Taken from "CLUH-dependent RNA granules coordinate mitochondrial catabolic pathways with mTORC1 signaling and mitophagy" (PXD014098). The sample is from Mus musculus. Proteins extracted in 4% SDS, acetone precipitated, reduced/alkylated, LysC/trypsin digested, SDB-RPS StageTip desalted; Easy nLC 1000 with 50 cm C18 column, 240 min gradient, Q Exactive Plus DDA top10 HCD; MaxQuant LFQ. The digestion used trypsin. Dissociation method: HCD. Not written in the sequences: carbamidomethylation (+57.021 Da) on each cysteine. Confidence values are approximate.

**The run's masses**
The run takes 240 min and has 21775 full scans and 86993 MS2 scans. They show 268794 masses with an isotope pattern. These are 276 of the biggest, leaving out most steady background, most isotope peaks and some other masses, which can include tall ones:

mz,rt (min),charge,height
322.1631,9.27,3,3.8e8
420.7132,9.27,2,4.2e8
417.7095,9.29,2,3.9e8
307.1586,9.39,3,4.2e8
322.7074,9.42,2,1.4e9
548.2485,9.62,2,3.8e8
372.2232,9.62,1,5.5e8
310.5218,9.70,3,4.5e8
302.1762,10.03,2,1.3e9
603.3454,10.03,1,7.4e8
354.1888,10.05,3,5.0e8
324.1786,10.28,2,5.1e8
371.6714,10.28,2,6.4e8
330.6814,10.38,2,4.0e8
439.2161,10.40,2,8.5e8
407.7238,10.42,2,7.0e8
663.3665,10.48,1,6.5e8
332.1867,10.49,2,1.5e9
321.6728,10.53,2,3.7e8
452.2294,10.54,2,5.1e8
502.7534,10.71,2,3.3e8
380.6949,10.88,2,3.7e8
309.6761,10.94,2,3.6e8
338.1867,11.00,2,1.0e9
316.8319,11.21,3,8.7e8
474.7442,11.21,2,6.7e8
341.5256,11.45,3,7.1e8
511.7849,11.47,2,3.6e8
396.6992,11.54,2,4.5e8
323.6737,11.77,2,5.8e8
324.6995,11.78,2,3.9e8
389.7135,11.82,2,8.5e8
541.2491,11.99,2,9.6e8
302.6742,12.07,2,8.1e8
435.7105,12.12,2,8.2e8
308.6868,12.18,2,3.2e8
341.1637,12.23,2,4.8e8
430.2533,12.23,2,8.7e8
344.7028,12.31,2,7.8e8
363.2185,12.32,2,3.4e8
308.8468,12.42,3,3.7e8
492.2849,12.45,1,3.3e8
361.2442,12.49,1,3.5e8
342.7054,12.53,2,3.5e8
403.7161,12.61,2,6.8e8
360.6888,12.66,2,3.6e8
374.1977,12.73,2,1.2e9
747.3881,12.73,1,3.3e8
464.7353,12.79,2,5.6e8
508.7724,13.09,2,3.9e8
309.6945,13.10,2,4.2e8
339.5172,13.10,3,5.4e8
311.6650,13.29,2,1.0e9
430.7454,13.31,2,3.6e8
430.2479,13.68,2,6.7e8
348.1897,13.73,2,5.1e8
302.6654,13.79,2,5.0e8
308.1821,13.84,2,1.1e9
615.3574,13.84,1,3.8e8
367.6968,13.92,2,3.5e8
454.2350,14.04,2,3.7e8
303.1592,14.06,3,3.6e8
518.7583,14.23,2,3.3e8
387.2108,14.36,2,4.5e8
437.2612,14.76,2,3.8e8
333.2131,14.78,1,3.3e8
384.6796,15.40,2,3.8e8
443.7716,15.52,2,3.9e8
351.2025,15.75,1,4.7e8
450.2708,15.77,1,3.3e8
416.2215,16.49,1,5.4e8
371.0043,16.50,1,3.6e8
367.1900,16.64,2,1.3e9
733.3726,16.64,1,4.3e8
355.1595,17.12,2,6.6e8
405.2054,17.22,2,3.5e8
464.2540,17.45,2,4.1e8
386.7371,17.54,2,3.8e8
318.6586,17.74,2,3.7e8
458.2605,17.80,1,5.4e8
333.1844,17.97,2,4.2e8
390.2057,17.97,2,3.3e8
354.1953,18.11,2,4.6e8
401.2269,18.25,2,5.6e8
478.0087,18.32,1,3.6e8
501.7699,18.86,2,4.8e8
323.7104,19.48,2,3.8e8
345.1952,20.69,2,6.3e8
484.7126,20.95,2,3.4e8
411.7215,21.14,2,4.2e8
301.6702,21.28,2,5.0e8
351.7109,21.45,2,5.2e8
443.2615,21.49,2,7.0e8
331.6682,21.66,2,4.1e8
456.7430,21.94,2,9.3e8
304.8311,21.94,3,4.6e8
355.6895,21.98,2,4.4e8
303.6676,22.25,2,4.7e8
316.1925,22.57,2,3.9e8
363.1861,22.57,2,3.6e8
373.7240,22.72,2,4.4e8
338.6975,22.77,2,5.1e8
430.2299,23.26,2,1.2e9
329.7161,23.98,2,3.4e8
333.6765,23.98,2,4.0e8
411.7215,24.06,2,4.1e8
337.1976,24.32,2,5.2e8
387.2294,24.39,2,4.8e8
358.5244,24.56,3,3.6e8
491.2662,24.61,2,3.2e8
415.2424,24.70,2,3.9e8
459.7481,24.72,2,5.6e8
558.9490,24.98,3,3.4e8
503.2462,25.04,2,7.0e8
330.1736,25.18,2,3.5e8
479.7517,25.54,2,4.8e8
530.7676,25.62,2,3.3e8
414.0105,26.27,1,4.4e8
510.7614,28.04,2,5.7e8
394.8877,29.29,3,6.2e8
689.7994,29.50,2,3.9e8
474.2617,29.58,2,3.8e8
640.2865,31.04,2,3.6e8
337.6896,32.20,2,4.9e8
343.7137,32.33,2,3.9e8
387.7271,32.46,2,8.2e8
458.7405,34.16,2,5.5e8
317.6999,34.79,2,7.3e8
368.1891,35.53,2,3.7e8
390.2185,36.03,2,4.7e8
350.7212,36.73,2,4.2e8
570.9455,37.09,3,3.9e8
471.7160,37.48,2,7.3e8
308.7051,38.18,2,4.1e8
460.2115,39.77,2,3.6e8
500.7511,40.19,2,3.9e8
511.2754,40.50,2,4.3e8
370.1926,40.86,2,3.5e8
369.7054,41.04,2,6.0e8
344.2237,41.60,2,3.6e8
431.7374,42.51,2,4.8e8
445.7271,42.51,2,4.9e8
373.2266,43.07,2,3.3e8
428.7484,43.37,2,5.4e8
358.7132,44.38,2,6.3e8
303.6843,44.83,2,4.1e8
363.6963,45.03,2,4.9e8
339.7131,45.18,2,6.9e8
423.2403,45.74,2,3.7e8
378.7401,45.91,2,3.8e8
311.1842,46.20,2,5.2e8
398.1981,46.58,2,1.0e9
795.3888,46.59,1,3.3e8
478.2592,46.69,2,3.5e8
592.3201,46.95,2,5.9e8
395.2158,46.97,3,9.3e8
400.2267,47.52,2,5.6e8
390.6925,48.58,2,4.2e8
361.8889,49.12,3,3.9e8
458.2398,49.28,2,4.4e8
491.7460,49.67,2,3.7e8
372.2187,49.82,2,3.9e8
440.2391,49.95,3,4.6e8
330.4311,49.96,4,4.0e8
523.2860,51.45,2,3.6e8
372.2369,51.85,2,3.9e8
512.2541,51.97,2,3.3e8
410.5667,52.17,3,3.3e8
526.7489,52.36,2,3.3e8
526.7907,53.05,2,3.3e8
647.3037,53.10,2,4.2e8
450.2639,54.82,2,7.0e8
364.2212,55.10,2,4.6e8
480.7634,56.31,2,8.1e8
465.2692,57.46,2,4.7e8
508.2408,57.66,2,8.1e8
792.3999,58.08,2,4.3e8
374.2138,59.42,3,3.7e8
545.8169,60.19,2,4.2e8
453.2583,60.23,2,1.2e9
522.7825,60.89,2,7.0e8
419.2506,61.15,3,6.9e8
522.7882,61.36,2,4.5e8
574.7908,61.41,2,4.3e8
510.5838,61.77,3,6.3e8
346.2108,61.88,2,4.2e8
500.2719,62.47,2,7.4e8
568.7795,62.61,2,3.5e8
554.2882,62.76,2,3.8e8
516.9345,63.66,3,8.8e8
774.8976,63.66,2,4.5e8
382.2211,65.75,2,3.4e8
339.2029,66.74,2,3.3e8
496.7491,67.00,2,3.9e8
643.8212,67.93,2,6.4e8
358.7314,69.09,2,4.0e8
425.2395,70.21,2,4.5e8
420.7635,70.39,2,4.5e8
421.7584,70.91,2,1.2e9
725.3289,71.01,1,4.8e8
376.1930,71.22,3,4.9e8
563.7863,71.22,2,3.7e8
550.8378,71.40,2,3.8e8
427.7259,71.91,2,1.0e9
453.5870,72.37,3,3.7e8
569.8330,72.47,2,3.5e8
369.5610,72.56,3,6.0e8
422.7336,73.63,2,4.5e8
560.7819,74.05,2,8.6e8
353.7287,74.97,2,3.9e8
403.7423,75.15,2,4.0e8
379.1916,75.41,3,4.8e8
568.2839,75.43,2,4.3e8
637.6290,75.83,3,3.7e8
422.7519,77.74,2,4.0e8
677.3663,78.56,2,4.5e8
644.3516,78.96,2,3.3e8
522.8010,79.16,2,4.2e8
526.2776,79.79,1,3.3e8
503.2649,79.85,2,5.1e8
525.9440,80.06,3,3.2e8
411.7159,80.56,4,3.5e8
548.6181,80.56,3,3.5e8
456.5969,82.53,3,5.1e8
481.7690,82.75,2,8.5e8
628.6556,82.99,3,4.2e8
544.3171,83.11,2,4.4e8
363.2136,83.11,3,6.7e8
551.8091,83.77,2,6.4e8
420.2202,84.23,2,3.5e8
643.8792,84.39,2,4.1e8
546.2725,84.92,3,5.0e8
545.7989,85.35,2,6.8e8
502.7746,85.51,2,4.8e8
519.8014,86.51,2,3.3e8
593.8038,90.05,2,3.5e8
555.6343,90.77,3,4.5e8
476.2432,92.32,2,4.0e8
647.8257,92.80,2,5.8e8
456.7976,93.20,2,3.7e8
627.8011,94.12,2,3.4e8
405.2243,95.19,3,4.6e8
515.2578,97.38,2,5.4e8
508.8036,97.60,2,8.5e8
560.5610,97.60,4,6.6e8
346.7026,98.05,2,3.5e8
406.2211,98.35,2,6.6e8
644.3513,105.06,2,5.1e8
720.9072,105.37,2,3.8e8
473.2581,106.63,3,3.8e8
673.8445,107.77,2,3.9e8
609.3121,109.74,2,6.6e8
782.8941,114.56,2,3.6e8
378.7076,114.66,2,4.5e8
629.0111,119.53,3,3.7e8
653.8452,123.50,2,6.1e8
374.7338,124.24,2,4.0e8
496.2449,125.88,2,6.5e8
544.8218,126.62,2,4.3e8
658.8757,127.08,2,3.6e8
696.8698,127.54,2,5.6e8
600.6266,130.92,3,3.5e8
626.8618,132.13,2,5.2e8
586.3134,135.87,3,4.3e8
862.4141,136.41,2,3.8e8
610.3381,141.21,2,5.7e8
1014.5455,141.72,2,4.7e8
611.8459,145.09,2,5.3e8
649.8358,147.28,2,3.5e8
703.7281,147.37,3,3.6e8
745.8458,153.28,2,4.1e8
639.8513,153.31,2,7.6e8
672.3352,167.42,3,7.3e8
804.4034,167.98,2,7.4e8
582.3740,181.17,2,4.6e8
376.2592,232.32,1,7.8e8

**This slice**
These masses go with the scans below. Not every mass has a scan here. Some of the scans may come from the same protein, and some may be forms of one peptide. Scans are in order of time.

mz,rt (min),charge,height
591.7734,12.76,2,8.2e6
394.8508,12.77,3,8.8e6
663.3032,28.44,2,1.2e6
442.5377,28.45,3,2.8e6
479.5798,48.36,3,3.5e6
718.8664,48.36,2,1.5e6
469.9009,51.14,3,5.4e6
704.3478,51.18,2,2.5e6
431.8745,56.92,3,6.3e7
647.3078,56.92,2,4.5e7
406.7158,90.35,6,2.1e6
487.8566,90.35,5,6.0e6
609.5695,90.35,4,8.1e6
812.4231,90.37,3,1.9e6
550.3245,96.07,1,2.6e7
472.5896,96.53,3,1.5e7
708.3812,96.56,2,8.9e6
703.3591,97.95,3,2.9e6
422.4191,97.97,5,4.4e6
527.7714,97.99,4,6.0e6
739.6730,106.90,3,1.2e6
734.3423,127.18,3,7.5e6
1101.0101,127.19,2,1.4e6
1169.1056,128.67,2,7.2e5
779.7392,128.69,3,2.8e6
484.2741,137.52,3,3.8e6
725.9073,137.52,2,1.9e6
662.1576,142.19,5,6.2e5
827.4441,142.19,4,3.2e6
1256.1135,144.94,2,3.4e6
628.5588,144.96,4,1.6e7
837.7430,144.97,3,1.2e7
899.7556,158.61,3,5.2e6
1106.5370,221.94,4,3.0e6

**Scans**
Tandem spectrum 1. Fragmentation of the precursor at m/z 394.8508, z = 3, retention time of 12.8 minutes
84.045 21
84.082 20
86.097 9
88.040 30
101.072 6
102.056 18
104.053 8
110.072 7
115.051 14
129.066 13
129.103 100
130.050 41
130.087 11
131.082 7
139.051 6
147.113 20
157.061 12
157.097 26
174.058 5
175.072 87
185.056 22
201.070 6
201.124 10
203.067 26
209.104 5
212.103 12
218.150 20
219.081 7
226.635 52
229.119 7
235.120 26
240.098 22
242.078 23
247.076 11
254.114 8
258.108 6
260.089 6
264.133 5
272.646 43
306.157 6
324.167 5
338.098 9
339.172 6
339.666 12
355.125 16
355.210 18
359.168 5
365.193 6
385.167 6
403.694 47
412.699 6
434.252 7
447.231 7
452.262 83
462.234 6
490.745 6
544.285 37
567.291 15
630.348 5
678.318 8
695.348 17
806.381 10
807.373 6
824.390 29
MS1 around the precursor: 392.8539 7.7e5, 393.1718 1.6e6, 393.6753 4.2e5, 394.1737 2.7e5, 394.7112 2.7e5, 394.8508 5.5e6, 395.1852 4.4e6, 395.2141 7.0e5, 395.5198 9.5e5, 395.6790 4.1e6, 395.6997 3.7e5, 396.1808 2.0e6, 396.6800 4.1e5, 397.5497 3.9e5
Candidate peptides: {"DSGVEQDPHAK": "confident, 99%"}
Ion assignments: imm(E-H2O) at 84.045, imm(K-NH3) at 84.082, a1 at 88.040, imm(Q) at 101.072, imm(E) at 102.056, imm(H) at 110.072, y1-H2O at 129.103, y1-NH3 at 130.087, y1 at 147.113, internal-GV at 157.097, a2 at 175.072, b2-H2O at 185.056, y2-NH3 at 201.124, b2 at 203.067, internal-HA at 209.104, y2 at 218.150, y4++ at 226.635, internal-VE at 229.119, internal-PH at 235.120, internal-EQ-H2O at 240.098, b3-H2O at 242.078, internal-EQ at 258.108, b3 at 260.089, internal-PHA at 306.157, y6-H2O++ at 339.172, y6-NH3++ at 339.666, y3 at 355.210, y7-H2O++ at 403.694, y7++ at 412.699, y4-H2O at 434.252, y4 at 452.262, y8++ at 462.234, y9++ at 490.745, y5 at 567.291, y6-NH3 at 678.318, y6 at 695.348, y7-H2O at 806.381, y7-NH3 at 807.373, y7 at 824.390

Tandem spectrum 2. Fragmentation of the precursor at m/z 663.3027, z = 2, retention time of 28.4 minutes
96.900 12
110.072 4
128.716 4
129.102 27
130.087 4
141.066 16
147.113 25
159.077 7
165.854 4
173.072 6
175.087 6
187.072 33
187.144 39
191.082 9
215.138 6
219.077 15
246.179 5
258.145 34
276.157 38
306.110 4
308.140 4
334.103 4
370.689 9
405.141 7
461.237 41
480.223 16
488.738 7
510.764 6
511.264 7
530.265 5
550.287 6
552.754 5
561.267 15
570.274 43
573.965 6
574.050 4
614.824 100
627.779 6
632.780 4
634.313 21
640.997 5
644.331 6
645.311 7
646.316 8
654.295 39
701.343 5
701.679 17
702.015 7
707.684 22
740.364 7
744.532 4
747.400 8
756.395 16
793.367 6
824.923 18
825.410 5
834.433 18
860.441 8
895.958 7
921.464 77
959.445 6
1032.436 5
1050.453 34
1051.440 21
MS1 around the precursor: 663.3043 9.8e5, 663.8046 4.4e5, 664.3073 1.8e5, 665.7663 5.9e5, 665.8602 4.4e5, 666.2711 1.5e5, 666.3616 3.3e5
Candidate peptides: {"ADW[+31.9898]SSLSRDEK": "fairly confident, 90%"}
Ion assignments: y1-H2O at 129.102, y1-NH3 at 130.087, y1 at 147.113, a2 at 159.077, b2 at 187.072, y2-H2O at 258.145, y2 at 276.157, internal-W[+31.9898]S at 306.110, internal-DW[+31.9898] at 334.103, b3 at 405.141, y8++ at 461.237, y9-H2O++ at 561.267, y9++ at 570.274, y10++ at 627.779, y5 at 634.313, prec-H2O++ at 654.295, y6 at 747.400, y7 at 834.433, y8 at 921.464, b9-H2O at 1032.436, b9 at 1050.453

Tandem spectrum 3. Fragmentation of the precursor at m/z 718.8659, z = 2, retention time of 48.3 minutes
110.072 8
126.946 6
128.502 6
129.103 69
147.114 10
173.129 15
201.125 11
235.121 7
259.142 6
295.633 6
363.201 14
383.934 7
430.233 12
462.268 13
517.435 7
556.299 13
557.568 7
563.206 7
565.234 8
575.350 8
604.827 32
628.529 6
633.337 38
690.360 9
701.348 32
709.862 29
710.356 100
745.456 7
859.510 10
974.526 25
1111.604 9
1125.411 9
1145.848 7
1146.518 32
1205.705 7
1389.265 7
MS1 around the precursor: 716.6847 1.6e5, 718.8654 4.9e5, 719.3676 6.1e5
Candidate peptides: {"GNGPHDNGIIVSTR": "confident, 99%"}
Ion assignments: imm(H) at 110.072, internal-PH at 235.121, y2-NH3 at 259.142, y3 at 363.201, y4 at 462.268, y10++ at 556.299, y5 at 575.350, y11++ at 604.827, y12++ at 633.337, y13++ at 690.360, prec-H2O++ at 709.862, prec-NH3++ at 710.356, y7 at 745.456, y8 at 859.510, y9 at 974.526, y10 at 1111.604

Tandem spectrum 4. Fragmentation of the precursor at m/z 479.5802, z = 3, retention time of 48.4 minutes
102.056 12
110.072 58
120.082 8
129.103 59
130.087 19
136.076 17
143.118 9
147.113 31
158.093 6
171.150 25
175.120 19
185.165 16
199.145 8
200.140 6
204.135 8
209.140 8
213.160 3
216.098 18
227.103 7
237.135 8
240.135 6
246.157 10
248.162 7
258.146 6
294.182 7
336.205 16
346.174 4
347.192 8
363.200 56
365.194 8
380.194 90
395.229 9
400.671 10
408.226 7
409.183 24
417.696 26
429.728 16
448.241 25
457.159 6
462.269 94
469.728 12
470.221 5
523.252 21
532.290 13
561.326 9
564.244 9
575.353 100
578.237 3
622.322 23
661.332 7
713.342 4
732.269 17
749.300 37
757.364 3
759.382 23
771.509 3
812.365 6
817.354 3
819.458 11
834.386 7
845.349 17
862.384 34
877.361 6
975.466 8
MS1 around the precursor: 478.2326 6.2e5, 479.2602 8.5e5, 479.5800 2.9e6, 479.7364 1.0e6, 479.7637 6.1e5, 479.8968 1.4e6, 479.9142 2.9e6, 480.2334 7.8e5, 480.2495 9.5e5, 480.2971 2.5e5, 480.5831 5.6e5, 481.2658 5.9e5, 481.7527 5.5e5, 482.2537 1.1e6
The same neutral mass as scan 3, at another charge and at about the same time. Recurring here: scan 3's y3, y4 and y5.
Candidate peptides: {"GNGPHDNGIIVSTR": "fairly confident, 90%"}
Ion assignments: imm(H) at 110.072, y1-NH3 at 158.093, y1 at 175.120, internal-IV-CO at 185.165, internal-IV at 213.160, y6-NH3++ at 336.205, y3-NH3 at 346.174, y3 at 363.200, y4 at 462.269, y5 at 575.353, b6 at 578.237, b8-NH3 at 732.269, b8 at 749.300, a9 at 834.386, b9-NH3 at 845.349, b9 at 862.384, b10 at 975.466

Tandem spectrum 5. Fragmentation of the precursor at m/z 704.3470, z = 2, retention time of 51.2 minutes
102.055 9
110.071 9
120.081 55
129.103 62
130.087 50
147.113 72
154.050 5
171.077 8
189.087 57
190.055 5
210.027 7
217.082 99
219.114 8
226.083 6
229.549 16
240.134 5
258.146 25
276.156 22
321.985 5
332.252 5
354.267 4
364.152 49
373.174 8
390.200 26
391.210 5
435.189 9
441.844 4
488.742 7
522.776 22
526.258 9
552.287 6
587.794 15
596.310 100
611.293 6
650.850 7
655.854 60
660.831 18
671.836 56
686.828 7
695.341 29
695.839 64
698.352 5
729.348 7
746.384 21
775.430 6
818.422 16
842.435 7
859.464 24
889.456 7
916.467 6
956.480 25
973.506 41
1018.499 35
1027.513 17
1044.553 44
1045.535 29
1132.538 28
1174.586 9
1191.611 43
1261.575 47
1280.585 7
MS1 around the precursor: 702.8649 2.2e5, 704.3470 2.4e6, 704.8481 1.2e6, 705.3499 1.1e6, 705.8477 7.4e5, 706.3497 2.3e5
Candidate peptides: {"SEFANLRAENEK": "confident, 99%"}
Ion assignments: imm(E) at 102.055, imm(F) at 120.081, y1-H2O at 129.103, y1-NH3 at 130.087, y1 at 147.113, a2 at 189.087, b2 at 217.082, internal-FA at 219.114, y2-H2O at 258.146, y2 at 276.156, b3 at 364.152, y3-NH3 at 373.174, y3 at 390.200, b4 at 435.189, y9++ at 522.776, y10-NH3++ at 587.794, y10++ at 596.310, y11++ at 660.831, prec-H2O++ at 695.341, prec-NH3++ at 695.839, y6-NH3 at 729.348, y6 at 746.384, b7 at 818.422, y7-NH3 at 842.435, y7 at 859.464, b8 at 889.456, y8-NH3 at 956.480, y8 at 973.506, b9 at 1018.499, y9-NH3 at 1027.513, y9 at 1044.553, b10 at 1132.538, y10-NH3 at 1174.586, y10 at 1191.611, b11 at 1261.575

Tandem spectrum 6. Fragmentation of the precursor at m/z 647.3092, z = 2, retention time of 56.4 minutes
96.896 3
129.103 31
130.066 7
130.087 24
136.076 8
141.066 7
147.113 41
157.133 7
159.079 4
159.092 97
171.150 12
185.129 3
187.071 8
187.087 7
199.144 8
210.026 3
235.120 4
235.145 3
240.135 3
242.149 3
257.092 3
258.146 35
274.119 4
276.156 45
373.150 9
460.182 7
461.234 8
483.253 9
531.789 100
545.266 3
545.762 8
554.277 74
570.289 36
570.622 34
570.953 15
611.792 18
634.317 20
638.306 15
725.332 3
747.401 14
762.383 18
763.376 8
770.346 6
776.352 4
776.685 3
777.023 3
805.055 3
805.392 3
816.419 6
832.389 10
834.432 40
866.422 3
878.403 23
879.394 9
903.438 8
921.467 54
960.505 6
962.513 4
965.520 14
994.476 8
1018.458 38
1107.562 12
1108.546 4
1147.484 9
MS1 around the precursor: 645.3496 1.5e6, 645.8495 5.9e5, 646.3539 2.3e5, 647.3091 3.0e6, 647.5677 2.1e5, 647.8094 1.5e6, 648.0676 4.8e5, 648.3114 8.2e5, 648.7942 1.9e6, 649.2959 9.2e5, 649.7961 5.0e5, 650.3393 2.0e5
Compared with scan 2, the neutral mass is about 31.99 Da lighter. Recurring here: that scan's b2, y1, y2, y5, y6, y7, y8 and y8++. Shifted by that mass, divided by the ion's charge: that scan's b3 to 373.150, b9 to 1018.458, y9++ to 554.277, y10++ to 611.792.
Candidate peptides: {"ADWSSLSRDEK": "confident, 99%"}
Ion assignments: y1-H2O at 129.103, y1-NH3 at 130.087, y1 at 147.113, a2 at 159.079, imm(W) at 159.092, b2 at 187.071, y2-H2O at 258.146, internal-WS at 274.119, y2 at 276.156, b3 at 373.150, b4 at 460.182, y8++ at 461.234, y9-H2O++ at 545.266, y9-NH3++ at 545.762, y9++ at 554.277, y10++ at 611.792, y5 at 634.317, prec-H2O++ at 638.306, y6 at 747.401, y7-H2O at 816.419, y7 at 834.432, b8 at 903.438, y8 at 921.467, b9 at 1018.458, y9 at 1107.562, b10 at 1147.484

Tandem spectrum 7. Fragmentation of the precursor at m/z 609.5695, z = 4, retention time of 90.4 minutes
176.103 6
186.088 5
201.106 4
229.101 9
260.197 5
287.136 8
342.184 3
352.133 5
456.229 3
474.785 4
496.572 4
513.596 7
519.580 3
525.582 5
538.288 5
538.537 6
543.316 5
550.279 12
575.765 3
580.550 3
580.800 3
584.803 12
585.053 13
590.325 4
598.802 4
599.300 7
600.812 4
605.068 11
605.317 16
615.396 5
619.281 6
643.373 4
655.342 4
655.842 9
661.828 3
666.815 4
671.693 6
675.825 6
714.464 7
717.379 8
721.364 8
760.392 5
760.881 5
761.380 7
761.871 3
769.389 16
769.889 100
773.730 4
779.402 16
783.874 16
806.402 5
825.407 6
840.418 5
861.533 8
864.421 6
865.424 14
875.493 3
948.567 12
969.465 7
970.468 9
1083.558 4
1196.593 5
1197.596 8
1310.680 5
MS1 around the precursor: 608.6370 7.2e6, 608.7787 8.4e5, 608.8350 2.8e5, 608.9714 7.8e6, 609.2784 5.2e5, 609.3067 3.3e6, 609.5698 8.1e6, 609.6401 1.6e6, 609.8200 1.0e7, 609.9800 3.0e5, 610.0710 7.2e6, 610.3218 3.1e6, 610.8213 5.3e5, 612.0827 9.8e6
Candidate peptides: {"VGEHNGGRDLDSLHSFVLRQAK": "confident, 99%"}
Ion assignments: y8++ at 474.785, b14+++ at 496.572, b15+++ at 525.582, y19++++ at 538.288, y19++++ 13C at 538.537, y9++ at 543.316, b11++ at 575.765, y21++++ at 584.803, y21++++ 13C at 585.053, prec-H2O++++ at 605.068, prec-NH3++++ at 605.317, y5 at 615.396, b12++ at 619.281, y11++ at 643.373, b13-H2O++ at 666.815, y18+++ at 671.693, b13++ at 675.825, y6 at 714.464, y19+++ at 717.379, y20+++ at 760.392, y21+++ at 779.402, y7 at 861.533, y8 at 948.567
Looks chimeric with: TGQPMINLYTDRETGK (3+, m/z 608.64): b3 at 287.136, y5 at 590.325, y7 at 806.402, y8 at 969.465, y10 at 1196.593

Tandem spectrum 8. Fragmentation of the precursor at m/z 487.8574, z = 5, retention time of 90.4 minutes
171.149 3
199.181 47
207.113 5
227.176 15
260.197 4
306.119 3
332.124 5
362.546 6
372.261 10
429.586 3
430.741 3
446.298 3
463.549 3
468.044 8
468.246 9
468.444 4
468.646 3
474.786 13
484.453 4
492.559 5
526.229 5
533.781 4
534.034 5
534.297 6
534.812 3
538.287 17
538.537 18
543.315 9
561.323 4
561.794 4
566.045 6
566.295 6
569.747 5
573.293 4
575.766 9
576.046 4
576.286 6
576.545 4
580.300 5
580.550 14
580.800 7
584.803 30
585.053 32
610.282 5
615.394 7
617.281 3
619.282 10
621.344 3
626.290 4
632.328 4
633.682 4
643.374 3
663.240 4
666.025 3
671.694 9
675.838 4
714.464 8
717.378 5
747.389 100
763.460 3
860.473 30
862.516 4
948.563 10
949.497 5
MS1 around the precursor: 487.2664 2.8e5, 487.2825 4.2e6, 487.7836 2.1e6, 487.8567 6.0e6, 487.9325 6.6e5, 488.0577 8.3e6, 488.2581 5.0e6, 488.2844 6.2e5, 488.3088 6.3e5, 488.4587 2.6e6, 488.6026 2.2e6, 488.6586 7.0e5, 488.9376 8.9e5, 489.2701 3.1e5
Same neutral mass as scan 7, at another charge and at about the same time. Recurring here: scan 7's y5, y6, y8, y8++, y9++, y11++, y18+++ and y19+++.
Candidate peptides: {"VGEHNGGRDLDSLHSFVLRQAK": "fairly confident, 90%"}
Ion assignments: y9+++ at 362.546, y21^5 at 468.044, y21^5 13C at 468.246, y21^5 13C2 at 468.444, y21^5 13C3 at 468.646, y8++ at 474.786, prec-NH3^5 at 484.453, y9++ at 543.315, b11++ at 575.766, b12-H2O++ at 610.282, y5 at 615.394, b12++ at 619.282, y17+++ at 633.682, y11++ at 643.374, y18+++ at 671.694, y6 at 714.464, y19+++ at 717.378, y8 at 948.563
Looks chimeric with: ILGEDSVLK (2+, m/z 487.28): b2 at 227.176, y2 at 260.197, y4 at 446.298, y5 at 561.323, y7 at 747.389, y8 at 860.473

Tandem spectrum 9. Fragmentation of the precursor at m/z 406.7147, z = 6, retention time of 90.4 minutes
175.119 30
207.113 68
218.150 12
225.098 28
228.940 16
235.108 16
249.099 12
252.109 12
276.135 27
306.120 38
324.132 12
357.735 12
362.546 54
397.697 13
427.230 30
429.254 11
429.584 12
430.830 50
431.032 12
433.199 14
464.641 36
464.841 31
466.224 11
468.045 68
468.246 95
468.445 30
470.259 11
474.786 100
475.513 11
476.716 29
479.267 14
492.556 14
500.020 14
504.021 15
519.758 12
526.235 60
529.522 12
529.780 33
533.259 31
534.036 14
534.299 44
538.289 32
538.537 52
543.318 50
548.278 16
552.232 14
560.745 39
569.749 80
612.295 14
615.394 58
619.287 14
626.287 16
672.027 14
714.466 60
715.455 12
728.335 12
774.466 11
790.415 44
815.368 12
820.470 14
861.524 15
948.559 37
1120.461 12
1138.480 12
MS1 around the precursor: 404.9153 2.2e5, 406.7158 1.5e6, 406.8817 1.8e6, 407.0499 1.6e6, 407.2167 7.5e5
Same neutral mass as scan 7, at another charge and at about the same time. Recurring here: that scan's b12++, y5, y6, y7, y8, y8++ and y9++.
Candidate peptides: {"VGEHNGGRDLDSLHSFVLRQAK": "fairly confident, 90%"}
Ion assignments: y2 at 218.150, internal-GEH-H2O at 306.120, internal-GEH at 324.132, y6++ at 357.735, y9+++ at 362.546, y11+++ at 429.254, y11+++ 13C at 429.584, y8++ at 474.786, y9-H2O++ at 534.299, y9++ at 543.318, y5 at 615.394, b12++ at 619.287, y6 at 714.466, y7 at 861.524, y8 at 948.559

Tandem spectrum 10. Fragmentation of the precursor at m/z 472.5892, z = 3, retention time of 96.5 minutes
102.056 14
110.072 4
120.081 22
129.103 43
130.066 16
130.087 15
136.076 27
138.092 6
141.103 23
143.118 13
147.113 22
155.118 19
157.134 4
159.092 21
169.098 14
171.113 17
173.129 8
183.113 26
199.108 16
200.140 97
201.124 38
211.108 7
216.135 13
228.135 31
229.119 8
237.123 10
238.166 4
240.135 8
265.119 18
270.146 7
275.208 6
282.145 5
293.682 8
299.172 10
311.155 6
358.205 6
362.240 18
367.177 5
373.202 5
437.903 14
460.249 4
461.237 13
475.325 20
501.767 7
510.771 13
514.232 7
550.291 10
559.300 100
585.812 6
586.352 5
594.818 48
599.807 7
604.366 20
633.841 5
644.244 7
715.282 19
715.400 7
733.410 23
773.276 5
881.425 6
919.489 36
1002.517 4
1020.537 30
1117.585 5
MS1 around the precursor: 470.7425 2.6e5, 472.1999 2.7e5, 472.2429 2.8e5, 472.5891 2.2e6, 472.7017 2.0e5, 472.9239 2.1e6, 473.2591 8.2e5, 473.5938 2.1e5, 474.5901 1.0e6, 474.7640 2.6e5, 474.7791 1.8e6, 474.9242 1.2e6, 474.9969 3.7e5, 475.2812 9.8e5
Candidate peptides: {"NLAPTWEELSKK": "confident, 99%"}
Ion assignments: imm(E) at 102.056, y1-H2O at 129.103, y1-NH3 at 130.087, internal-AP-CO at 141.103, y1 at 147.113, imm(W) at 159.092, internal-AP at 169.098, internal-PT-CO at 171.113, internal-LS-CO at 173.129, internal-LS-H2O at 183.113, internal-PT at 199.108, a2 at 200.140, internal-LS at 201.124, b2-NH3 at 211.108, internal-SK at 216.135, b2 at 228.135, y4++ at 238.166, internal-APT at 270.146, y2 at 275.208, b3-NH3 at 282.145, y5-H2O++ at 293.682, b3 at 299.172, y6-H2O++ at 358.205, y3 at 362.240, y9+++ at 373.202, y7++ at 460.249, y4 at 475.325, y8-H2O++ at 501.767, y8++ at 510.771, internal-PTWE at 514.232, y9-H2O++ at 550.291, y9++ at 559.300, y10-H2O++ at 585.812, y5-H2O at 586.352, y10++ at 594.818, y5 at 604.366, y6-H2O at 715.400, y6 at 733.410, y7 at 919.489, y8 at 1020.537, y9 at 1117.585

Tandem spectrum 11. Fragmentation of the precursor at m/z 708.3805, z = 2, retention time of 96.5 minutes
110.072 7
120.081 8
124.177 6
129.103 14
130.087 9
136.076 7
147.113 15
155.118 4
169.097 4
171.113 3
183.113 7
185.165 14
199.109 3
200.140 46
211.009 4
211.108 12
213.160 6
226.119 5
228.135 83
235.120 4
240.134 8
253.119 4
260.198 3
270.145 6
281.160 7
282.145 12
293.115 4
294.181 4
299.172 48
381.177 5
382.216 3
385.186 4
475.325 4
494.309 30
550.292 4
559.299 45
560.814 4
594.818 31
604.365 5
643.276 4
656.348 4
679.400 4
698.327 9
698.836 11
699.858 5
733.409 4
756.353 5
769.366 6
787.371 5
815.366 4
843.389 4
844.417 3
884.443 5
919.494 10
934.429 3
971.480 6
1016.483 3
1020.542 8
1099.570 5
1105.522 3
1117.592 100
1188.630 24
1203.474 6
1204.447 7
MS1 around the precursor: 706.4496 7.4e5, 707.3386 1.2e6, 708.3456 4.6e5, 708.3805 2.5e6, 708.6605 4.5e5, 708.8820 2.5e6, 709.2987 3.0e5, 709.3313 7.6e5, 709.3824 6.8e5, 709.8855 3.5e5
Same neutral mass as scan 10, in a different charge state and at about the same time. Recurring here: that scan's y4, y5, y6, y7, y8, y9, y9++ and y10++.
Candidate peptides: {"NLAPTWEELSKK": "confident, 99%"}
Ion assignments: y1-H2O at 129.103, y1-NH3 at 130.087, y1 at 147.113, internal-AP at 169.097, internal-PT-CO at 171.113, internal-PT at 199.109, a2 at 200.140, b2-NH3 at 211.108, b2 at 228.135, internal-APT at 270.145, b3-H2O at 281.160, b3-NH3 at 282.145, b3 at 299.172, internal-PTW at 385.186, y4 at 475.325, y9-H2O++ at 550.292, y9++ at 559.299, y10++ at 594.818, y5 at 604.365, internal-PTWEE at 643.276, y6 at 733.409, internal-PTWEEL at 756.353, y7 at 919.494, y8 at 1020.542, y9 at 1117.592, y10 at 1188.630

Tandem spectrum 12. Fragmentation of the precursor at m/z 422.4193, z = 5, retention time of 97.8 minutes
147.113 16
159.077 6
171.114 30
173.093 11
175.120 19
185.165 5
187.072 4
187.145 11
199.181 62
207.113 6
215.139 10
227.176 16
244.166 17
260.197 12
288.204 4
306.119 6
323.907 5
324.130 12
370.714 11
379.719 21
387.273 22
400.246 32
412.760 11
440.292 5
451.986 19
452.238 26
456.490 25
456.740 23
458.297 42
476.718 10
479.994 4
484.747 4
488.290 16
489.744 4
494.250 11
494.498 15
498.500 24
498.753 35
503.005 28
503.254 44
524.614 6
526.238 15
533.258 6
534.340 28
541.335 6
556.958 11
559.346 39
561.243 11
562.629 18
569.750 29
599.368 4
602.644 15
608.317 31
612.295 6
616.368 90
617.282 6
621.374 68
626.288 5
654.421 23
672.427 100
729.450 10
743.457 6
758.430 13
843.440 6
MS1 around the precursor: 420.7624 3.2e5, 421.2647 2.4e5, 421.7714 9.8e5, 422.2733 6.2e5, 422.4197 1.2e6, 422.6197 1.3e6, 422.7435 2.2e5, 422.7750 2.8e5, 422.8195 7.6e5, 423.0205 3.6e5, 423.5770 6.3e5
Against scan 9, the neutral mass is about 327.18 Da lighter. Shifted by that mass, divided by the ion's charge: that scan's y5 to 288.204 (y2 here), y6 to 387.273 (y3 here), y7 to 534.340 (y4 here), y8 to 621.374 (y5 here), y9++ to 379.719 (y6++ here).
Candidate peptides: {"VGEHNGGRDLDSLHSFVLR": "confident, 99%"}
Ion assignments: y1 at 175.120, y2 at 288.204, y6-H2O++ at 370.714, y6++ at 379.719, y3 at 387.273, y14+++ at 524.614, y4 at 534.340, y15+++ at 562.629, y16+++ at 608.317, y5 at 621.374, y6 at 758.430, y15++ at 843.440

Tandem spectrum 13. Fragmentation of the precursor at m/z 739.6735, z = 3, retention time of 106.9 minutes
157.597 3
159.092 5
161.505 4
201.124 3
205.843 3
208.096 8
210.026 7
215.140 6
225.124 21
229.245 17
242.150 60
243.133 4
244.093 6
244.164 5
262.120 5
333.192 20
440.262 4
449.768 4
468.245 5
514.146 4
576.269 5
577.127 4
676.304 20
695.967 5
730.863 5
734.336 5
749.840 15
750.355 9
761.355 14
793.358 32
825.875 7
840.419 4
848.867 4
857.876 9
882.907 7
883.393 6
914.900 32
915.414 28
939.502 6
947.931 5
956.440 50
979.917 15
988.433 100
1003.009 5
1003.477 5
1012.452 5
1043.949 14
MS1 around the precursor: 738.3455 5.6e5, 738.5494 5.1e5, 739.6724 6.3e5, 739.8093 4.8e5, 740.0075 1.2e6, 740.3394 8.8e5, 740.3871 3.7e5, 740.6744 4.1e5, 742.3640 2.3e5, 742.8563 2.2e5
Candidate peptides: {"IQFNESFAEM[+15.9949]NRGTNEWK": "confident, 99%"}
Ion assignments: imm(W) at 159.092, b2-NH3 at 225.124, b2 at 242.150, internal-NE at 244.093, internal-FN at 262.120, y2 at 333.192, y11++ at 676.304, y12++ at 749.840, y13-CH4SO++ at 761.355, y13++ at 793.358, y14-CH4SO++ at 825.875, y14-H2O++ at 848.867, y14++ at 857.876, y15++ at 914.900, y16-CH4SO++ at 956.440, y16-NH3++ at 979.917, y16++ at 988.433, y17-NH3++ at 1043.949

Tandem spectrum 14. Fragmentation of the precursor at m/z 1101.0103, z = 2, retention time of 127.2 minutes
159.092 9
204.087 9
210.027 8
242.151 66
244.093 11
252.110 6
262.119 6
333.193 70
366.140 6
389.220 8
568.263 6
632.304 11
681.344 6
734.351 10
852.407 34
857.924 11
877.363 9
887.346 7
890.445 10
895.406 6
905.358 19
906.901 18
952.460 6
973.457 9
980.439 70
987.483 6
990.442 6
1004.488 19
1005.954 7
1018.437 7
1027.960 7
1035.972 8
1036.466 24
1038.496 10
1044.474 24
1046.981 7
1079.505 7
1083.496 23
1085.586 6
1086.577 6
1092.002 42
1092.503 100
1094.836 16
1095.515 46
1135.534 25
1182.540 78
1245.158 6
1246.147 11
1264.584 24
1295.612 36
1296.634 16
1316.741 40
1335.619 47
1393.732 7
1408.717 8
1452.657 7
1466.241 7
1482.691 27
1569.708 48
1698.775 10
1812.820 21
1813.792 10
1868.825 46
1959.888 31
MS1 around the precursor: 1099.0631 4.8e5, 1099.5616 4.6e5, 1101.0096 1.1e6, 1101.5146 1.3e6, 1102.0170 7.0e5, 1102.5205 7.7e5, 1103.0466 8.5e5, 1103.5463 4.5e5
Relative to scan 13, this peptide measures about 15.99 Da lighter. Shared peaks include scan 13's b2 and y2. Shifted by that mass, divided by the ion's charge: that scan's y15++ to 906.901, y16++ to 980.439.
Candidate peptides: {"IQFNESFAEMNRGTNEWK": "confident, 99%"}
Ion assignments: imm(W) at 159.092, b2 at 242.151, internal-NE at 244.093, internal-FN at 262.119, y2 at 333.193, b3 at 389.220, y9++ at 568.263, b5 at 632.304, y6 at 734.351, y7 at 890.445, y15++ at 906.901, y16++ at 980.439, y8-NH3 at 987.483, y8 at 1004.488, b17++ at 1027.960, y17-NH3++ at 1035.972, y17++ at 1044.474, prec-H2O++ at 1092.002, prec-NH3++ at 1092.503, y9 at 1135.534, y10 at 1264.584, y11 at 1335.619, y12 at 1482.691, y13 at 1569.708, y14 at 1698.775, y15 at 1812.820, b16 at 1868.825, y16 at 1959.888

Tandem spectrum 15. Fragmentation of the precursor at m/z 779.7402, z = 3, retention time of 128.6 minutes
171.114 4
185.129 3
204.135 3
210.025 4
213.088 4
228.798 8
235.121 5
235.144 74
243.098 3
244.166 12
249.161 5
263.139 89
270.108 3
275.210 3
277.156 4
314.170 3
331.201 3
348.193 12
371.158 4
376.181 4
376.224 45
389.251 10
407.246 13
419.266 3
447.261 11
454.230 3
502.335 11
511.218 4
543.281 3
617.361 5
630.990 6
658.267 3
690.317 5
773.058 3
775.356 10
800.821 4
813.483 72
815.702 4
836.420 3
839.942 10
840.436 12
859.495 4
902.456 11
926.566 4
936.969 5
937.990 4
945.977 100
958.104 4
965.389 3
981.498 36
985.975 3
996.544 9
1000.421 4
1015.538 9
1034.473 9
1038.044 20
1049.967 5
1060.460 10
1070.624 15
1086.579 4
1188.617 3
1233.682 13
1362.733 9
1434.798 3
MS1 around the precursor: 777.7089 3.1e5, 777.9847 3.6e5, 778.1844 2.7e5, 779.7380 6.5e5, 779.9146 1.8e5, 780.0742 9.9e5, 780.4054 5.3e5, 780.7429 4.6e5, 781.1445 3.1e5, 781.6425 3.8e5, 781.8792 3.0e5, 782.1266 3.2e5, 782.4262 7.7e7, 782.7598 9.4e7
Candidate peptides: {"VYLAPDGTSAEYGSIPVDINKK": "confident, 99%"}
Ion assignments: internal-LA at 185.129, internal-PD at 213.088, a2 at 235.144, internal-YL-CO at 249.161, b2 at 263.139, internal-PDG at 270.108, y2 at 275.210, internal-YL at 277.156, internal-YLA at 348.193, internal-PDGT at 371.158, b3 at 376.224, y3 at 389.251, y7++ at 407.246, a4 at 419.266, b4 at 447.261, y4 at 502.335, y5 at 617.361, y7 at 813.483, y16++ at 839.942, y16++ 13C at 840.436, y8 at 926.566, y18-H2O++ at 936.969, y18++ at 945.977, y19++ at 981.498, y20++ at 1038.044, y10 at 1070.624, y11 at 1233.682, y12 at 1362.733

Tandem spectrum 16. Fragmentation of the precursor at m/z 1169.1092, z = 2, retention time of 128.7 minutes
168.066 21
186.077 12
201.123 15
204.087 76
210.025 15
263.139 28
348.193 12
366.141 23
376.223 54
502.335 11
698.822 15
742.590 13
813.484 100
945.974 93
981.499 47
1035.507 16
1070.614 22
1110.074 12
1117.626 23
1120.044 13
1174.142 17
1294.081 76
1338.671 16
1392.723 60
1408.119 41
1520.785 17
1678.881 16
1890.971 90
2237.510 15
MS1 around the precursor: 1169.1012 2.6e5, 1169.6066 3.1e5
The same neutral mass as scan 15, at another charge and at about the same time. Recurring here: that scan's b2, b3, y4, y7, y10, y18++ and y19++.
Candidate peptides: {"VYLAPDGTSAEYGSIPVDINKK": "fairly confident, 90%"}
Ion assignments: internal-SI at 201.123, b2 at 263.139, internal-YLA at 348.193, b3 at 376.223, y4 at 502.335, y7 at 813.484, y18++ at 945.974, y19++ at 981.499, y10 at 1070.614, y14 at 1520.785, y16 at 1678.881, y18 at 1890.971

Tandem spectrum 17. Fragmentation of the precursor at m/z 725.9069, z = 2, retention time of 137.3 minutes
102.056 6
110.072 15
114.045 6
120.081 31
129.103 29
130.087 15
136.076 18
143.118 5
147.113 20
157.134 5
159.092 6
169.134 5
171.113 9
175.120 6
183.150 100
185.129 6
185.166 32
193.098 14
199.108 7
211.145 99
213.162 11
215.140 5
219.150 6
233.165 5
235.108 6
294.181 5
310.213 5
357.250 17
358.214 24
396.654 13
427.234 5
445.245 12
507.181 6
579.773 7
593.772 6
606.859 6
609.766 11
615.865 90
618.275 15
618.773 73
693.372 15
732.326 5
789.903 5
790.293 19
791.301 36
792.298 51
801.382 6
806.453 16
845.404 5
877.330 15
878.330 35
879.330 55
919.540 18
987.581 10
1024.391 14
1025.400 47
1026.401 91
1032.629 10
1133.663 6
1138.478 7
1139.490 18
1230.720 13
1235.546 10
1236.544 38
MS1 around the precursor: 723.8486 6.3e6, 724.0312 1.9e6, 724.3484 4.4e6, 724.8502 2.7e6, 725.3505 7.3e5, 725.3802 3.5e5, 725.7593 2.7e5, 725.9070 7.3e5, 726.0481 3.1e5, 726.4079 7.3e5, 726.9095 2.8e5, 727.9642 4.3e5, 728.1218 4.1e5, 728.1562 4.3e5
Candidate peptides: {"GYPTLLLFRGGEK": "confident, 99%"}
Ion assignments: imm(E) at 102.056, imm(F) at 120.081, y1-H2O at 129.103, y1-NH3 at 130.087, imm(Y) at 136.076, y1 at 147.113, a2 at 193.098, y11-H2O++ at 606.859, y11++ at 615.865, y6 at 693.372, y7 at 806.453, y8 at 919.540, y9 at 1032.629, y10 at 1133.663, y11 at 1230.720

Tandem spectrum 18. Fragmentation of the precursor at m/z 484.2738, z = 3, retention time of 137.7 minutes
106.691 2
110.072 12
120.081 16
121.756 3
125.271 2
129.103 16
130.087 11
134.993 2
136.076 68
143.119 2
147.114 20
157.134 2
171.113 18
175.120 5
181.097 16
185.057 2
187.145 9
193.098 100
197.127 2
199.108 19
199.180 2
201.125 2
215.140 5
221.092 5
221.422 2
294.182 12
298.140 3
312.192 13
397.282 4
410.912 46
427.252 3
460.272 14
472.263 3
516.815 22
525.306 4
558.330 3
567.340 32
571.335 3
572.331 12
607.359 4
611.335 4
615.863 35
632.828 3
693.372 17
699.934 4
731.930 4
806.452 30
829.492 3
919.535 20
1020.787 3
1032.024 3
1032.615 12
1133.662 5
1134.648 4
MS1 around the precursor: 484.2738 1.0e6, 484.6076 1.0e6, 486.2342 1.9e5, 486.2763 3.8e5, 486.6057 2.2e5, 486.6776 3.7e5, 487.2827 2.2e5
The same neutral mass as scan 17, in a different charge state and at about the same time. Recurring here: that scan's y1, y6, y7, y8, y9, y10 and y11++.
Candidate peptides: {"GYPTLLLFRGGEK": "confident, 99%"}
Ion assignments: imm(F) at 120.081, y1-H2O at 129.103, y1-NH3 at 130.087, imm(Y) at 136.076, y1 at 147.114, internal-PT-CO at 171.113, internal-PT-H2O at 181.097, internal-TL-CO at 187.145, a2 at 193.098, internal-TL-H2O at 197.127, internal-PT at 199.108, internal-TL at 215.140, b2 at 221.092, internal-PTL-H2O at 294.182, internal-PTL at 312.192, y11+++ at 410.912, y8++ at 460.272, y9++ at 516.815, y10-H2O++ at 558.330, y10++ at 567.340, y11-NH3++ at 607.359, y11++ at 615.863, y6 at 693.372, y7 at 806.452, y8 at 919.535, y9 at 1032.615, y10 at 1133.662

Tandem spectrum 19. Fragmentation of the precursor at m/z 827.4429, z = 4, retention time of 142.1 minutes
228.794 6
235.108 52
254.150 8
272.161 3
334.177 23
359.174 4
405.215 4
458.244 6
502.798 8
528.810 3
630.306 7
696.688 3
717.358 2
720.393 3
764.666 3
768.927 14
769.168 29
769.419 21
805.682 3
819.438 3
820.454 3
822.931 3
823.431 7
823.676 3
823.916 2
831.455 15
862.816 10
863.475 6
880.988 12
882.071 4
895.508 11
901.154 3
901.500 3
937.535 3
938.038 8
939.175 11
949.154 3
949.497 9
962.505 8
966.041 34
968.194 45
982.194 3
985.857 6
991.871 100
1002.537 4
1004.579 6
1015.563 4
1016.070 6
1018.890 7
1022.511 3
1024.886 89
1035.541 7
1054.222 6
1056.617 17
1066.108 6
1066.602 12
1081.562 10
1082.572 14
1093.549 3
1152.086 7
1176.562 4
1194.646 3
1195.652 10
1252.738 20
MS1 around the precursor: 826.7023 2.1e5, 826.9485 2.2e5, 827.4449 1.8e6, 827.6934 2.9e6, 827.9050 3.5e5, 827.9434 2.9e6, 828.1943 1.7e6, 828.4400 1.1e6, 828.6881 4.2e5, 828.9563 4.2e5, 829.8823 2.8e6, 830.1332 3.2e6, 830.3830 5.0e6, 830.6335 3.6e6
Candidate peptides: {"SFVASNDERVATVGLVTSTRPDGERVLFVGK": "fairly confident, 90%"}
Ion assignments: b2 at 235.108, internal-VAT-H2O at 254.150, internal-VAT at 272.161, b3 at 334.177, b4 at 405.215, y9++ at 502.798, b12-H2O++ at 630.306, b14++ at 717.358, y30++++ at 805.682, prec-H2O++++ at 822.931, b16++ at 823.431, y15++ at 831.455, y24+++ at 862.816, y16++ at 880.988, y25+++ at 901.154, y17++ at 937.535, y26+++ at 939.175, y18++ at 966.041, y27+++ at 968.194, y28+++ at 991.871, y9 at 1004.579, y19++ at 1015.563, y19++ 13C at 1016.070, y29+++ at 1024.886, b30+++ at 1054.222, y20++ at 1066.108, y20++ 13C at 1066.602, b22++ at 1152.086, b11 at 1176.562

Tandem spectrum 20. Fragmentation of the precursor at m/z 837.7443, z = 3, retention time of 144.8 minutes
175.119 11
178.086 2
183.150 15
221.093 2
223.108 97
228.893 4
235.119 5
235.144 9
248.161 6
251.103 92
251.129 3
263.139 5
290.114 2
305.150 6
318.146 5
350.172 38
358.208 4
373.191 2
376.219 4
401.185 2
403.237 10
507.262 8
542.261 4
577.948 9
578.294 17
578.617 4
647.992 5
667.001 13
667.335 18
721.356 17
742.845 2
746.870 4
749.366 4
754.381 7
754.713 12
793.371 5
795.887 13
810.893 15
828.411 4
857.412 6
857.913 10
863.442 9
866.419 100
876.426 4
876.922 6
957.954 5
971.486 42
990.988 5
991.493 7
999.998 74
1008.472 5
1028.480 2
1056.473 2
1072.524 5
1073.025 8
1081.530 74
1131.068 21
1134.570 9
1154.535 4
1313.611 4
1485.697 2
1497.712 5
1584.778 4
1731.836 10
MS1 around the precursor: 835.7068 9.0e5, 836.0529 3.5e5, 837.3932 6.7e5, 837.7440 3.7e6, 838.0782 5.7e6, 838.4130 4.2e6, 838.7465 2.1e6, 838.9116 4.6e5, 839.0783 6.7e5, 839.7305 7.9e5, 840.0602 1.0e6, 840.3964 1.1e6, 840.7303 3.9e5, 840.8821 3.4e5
Candidate peptides: {"SYVYGPIPHTFDRDWVAMQTK": "confident, 99%"}
Ion assignments: internal-YG at 221.093, a2 at 223.108, internal-PH at 235.119, internal-YV-CO at 235.144, y2 at 248.161, b2 at 251.103, internal-YV at 263.139, internal-YGP at 318.146, b3 at 350.172, y3-H2O at 358.208, y3 at 376.219, internal-DWV at 401.185, y4 at 507.262, y5 at 578.294, y18+++ at 721.356, y12++ at 749.366, y19+++ at 754.381, y19+++ 13C at 754.713, y14-H2O++ at 857.412, y14-NH3++ at 857.913, y7 at 863.442, y14++ at 866.419, y16++ at 971.486, y17-H2O++ at 990.988, y17-NH3++ at 991.493, y17++ at 999.998, y18-H2O++ at 1072.524, y18-NH3++ at 1073.025, y18++ at 1081.530, y19++ at 1131.068, y9 at 1134.570, y12 at 1497.712, y14 at 1731.836

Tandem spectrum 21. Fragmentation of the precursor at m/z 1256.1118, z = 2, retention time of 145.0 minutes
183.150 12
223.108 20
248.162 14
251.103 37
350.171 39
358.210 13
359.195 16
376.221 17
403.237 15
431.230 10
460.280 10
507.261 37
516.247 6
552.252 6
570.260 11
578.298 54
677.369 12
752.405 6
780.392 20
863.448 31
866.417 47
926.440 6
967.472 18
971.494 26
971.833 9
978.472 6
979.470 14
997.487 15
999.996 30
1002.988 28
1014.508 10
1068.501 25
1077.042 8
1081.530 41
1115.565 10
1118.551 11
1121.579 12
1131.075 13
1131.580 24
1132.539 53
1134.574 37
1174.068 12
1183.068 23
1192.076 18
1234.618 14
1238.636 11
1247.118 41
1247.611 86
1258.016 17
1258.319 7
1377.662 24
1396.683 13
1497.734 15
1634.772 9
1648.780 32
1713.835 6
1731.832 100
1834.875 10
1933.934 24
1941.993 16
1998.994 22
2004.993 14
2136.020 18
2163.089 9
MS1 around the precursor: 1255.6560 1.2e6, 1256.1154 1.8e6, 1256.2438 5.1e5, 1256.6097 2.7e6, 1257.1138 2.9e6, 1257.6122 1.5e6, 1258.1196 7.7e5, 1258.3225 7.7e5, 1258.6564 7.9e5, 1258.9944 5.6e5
Same neutral mass as scan 20, at another charge and at about the same time. Recurring here: scan 20's y9, y12, y14, y14++, y16++, y17++, y18++ and y19++.
Candidate peptides: {"SYVYGPIPHTFDRDWVAMQTK": "confident, 99%"}
Ion assignments: a2 at 223.108, y2 at 248.162, b2 at 251.103, b3 at 350.171, y3-H2O at 358.210, y3-NH3 at 359.195, y3 at 376.221, internal-YGPI at 431.230, y4 at 507.261, b5-H2O at 552.252, b5 at 570.260, y5 at 578.298, y6 at 677.369, a7 at 752.405, b7 at 780.392, y7 at 863.448, y14++ at 866.417, b16++ at 967.472, y16++ at 971.494, y8 at 978.472, y17++ at 999.996, b17++ at 1002.988, b9 at 1014.508, b18++ at 1068.501, y18++ at 1081.530, b10 at 1115.565, y19++ at 1131.075, y19++ 13C at 1131.580, b19++ at 1132.539, y9 at 1134.574, b20-H2O++ at 1174.068, b20++ at 1183.068, prec-H2O++ at 1247.118, prec-NH3++ at 1247.611, b12 at 1377.662, y11 at 1396.683, y12 at 1497.734, y13 at 1634.772, b14 at 1648.780, y14-H2O at 1713.835, y14 at 1731.832, b15 at 1834.875, b16 at 1933.934, y16 at 1941.993, y17 at 1998.994, b17 at 2004.993, b18 at 2136.020

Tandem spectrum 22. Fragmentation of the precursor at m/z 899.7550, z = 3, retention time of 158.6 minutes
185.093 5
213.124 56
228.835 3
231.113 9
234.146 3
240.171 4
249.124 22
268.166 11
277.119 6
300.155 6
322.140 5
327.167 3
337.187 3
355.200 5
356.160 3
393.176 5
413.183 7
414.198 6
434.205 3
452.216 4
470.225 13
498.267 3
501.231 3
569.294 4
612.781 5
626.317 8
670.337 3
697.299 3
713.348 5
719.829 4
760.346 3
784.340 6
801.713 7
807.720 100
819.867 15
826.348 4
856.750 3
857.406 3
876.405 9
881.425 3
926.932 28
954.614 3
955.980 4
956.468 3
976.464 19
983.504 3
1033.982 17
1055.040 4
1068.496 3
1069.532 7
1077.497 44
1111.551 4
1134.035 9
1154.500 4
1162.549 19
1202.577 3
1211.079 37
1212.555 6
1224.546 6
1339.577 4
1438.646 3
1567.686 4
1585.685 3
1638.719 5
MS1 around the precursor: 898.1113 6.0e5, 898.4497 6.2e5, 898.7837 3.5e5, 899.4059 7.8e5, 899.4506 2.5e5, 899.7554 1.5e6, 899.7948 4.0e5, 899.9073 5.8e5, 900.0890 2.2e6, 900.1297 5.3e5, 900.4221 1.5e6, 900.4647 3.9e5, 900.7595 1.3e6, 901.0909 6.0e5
Candidate peptides: {"EFPGLSDVTIAEVDCTAERNVCSK": "confident, 99%"}
Ion assignments: y2 at 234.146, a2 at 249.124, internal-PGL at 268.166, b2 at 277.119, internal-AEV at 300.155, internal-PGLS at 355.200, b3-H2O at 356.160, b4-H2O at 413.183, internal-PGLSD at 470.225, internal-PGLSDV at 569.294, y10++ at 612.781, y12++ at 719.829, y13++ at 784.340, y22+++ at 807.720, y14++ at 819.867, y15++ at 876.405, y16++ at 926.932, y17++ at 976.464, y18++ at 1033.982, y19-H2O++ at 1068.496, y19++ at 1077.497, y20++ at 1134.035, y21++ at 1162.549, y22++ at 1211.079, y10 at 1224.546, y11 at 1339.577, y12 at 1438.646, y13 at 1567.686, y14 at 1638.719

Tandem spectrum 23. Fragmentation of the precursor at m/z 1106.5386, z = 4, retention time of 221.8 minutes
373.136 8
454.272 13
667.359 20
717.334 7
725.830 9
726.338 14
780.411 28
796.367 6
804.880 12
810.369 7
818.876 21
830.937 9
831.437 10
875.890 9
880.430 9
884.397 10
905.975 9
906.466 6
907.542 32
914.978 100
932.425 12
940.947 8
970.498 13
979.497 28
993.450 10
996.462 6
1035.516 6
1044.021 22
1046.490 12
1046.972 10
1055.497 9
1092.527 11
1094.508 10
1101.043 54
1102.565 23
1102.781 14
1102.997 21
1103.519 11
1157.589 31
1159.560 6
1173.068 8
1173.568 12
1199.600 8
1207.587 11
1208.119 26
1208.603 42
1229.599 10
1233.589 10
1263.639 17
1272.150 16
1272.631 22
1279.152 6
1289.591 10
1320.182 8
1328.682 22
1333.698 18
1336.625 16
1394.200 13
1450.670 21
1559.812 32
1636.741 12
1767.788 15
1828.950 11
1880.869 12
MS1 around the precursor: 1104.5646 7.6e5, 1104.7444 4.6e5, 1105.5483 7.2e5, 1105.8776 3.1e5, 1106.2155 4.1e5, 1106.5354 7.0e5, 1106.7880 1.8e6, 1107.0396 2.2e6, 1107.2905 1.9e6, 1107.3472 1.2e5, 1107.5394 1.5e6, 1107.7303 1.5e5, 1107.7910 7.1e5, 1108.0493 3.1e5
Candidate peptides: {"YQGPRDFETLENWMLQTLNEEPATPEPEAEPPRAPELK": "confident, 99%"}
Ion assignments: internal-NEE at 373.136, y8++ at 454.272, y12++ at 667.359, b6 at 717.334, b12++ at 725.830, b12++ 13C at 726.338, y14++ at 780.411, b13-NH3++ at 810.369, b13++ at 818.876, y15++ at 830.937, y15++ 13C at 831.437, b14-NH3++ at 875.890, b14++ at 884.397, y17-H2O++ at 905.975, y17-NH3++ at 906.466, y8 at 907.542, y17++ at 914.978, b15-NH3++ at 932.425, b15++ at 940.947, y18-H2O++ at 970.498, y18++ at 979.497, b8 at 993.450, b16-NH3++ at 996.462, y19-NH3++ at 1035.516, y19++ at 1044.021, b17-H2O++ at 1046.490, b17-NH3++ at 1046.972, b17++ at 1055.497, y20-NH3++ at 1092.527, b9 at 1094.508, y20++ at 1101.043, b18-NH3++ at 1103.519, y21++ at 1157.589, y22-NH3++ at 1199.600, b10 at 1207.587, y22++ at 1208.119, b20++ at 1233.589, y23-NH3++ at 1263.639, y23++ at 1272.150, b33+++ at 1289.591, y24-NH3++ at 1320.182, y24++ at 1328.682, y12 at 1333.698, b11 at 1336.625, y25++ at 1394.200, b12 at 1450.670, y14 at 1559.812, b13 at 1636.741, b14 at 1767.788, y17 at 1828.950, b15 at 1880.869

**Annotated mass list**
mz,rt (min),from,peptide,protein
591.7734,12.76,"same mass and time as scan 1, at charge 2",DSGVEQDPHAK,Txndc5
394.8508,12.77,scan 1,DSGVEQDPHAK,Txndc5
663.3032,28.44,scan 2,ADW[+31.9898]SSLSRDEK,Cox4i1
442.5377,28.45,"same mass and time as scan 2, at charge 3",ADW[+31.9898]SSLSRDEK,Cox4i1
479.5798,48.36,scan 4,GNGPHDNGIIVSTR,Plxnb2
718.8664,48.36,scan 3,GNGPHDNGIIVSTR,Plxnb2
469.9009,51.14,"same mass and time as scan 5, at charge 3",SEFANLRAENEK,Ccdc90b
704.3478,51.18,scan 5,SEFANLRAENEK,Ccdc90b
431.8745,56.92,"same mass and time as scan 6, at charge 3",ADWSSLSRDEK,Cox4i1
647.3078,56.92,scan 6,ADWSSLSRDEK,Cox4i1
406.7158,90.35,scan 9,VGEHNGGRDLDSLHSFVLRQAK,Txndc5
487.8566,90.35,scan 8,VGEHNGGRDLDSLHSFVLRQAK,Txndc5
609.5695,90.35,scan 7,VGEHNGGRDLDSLHSFVLRQAK,Txndc5
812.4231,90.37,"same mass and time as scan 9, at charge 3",VGEHNGGRDLDSLHSFVLRQAK,Txndc5
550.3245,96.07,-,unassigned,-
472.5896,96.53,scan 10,NLAPTWEELSKK,Txndc5
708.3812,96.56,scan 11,NLAPTWEELSKK,Txndc5
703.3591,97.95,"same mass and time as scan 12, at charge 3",VGEHNGGRDLDSLHSFVLR,Txndc5
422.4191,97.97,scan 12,VGEHNGGRDLDSLHSFVLR,Txndc5
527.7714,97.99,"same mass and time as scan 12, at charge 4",VGEHNGGRDLDSLHSFVLR,Txndc5
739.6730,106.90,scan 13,IQFNESFAEM[+15.9949]NRGTNEWK,Cox4i1
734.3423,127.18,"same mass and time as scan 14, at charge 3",IQFNESFAEMNRGTNEWK,Cox4i1
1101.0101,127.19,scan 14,IQFNESFAEMNRGTNEWK,Cox4i1
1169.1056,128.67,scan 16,VYLAPDGTSAEYGSIPVDINKK,Plxnb2
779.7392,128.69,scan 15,VYLAPDGTSAEYGSIPVDINKK,Plxnb2
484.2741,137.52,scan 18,GYPTLLLFRGGEK,Txndc5
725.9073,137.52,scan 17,GYPTLLLFRGGEK,Txndc5
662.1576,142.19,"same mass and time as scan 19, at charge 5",SFVASNDERVATVGLVTSTRPDGERVLFVGK,Plxnb2
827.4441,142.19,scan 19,SFVASNDERVATVGLVTSTRPDGERVLFVGK,Plxnb2
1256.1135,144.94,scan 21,SYVYGPIPHTFDRDWVAMQTK,Cox4i1
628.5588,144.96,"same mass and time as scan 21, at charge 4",SYVYGPIPHTFDRDWVAMQTK,Cox4i1
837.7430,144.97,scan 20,SYVYGPIPHTFDRDWVAMQTK,Cox4i1
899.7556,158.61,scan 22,EFPGLSDVTIAEVDCTAERNVCSK,Txndc5
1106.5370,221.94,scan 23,YQGPRDFETLENWMLQTLNEEPATPEPEAEPPRAPELK,Txndc5

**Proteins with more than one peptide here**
- Scans 1, 7, 8, 9, 10, 11, 12, 17, 18, 22 and 23: 7 peptides of Thioredoxin domain-containing protein 5 (Txndc5, Q91W90). These scans cover residues 39-49, 137-174, 340-375 and 380-414 of its 417 residues.
- Scans 2, 6, 13, 14, 20 and 21: 3 peptides of Cytochrome c oxidase subunit 4 isoform 1, mitochondrial (Cox4i1, P19783). These scans cover residues 68-78, 84-101 and 123-143 of its 169 residues.
- Scans 3, 4, 15, 16 and 19: 3 peptides of Plexin-B2 (Plxnb2, B2RXS4). These scans cover residues 142-186 and 420-441 of its 1842 residues.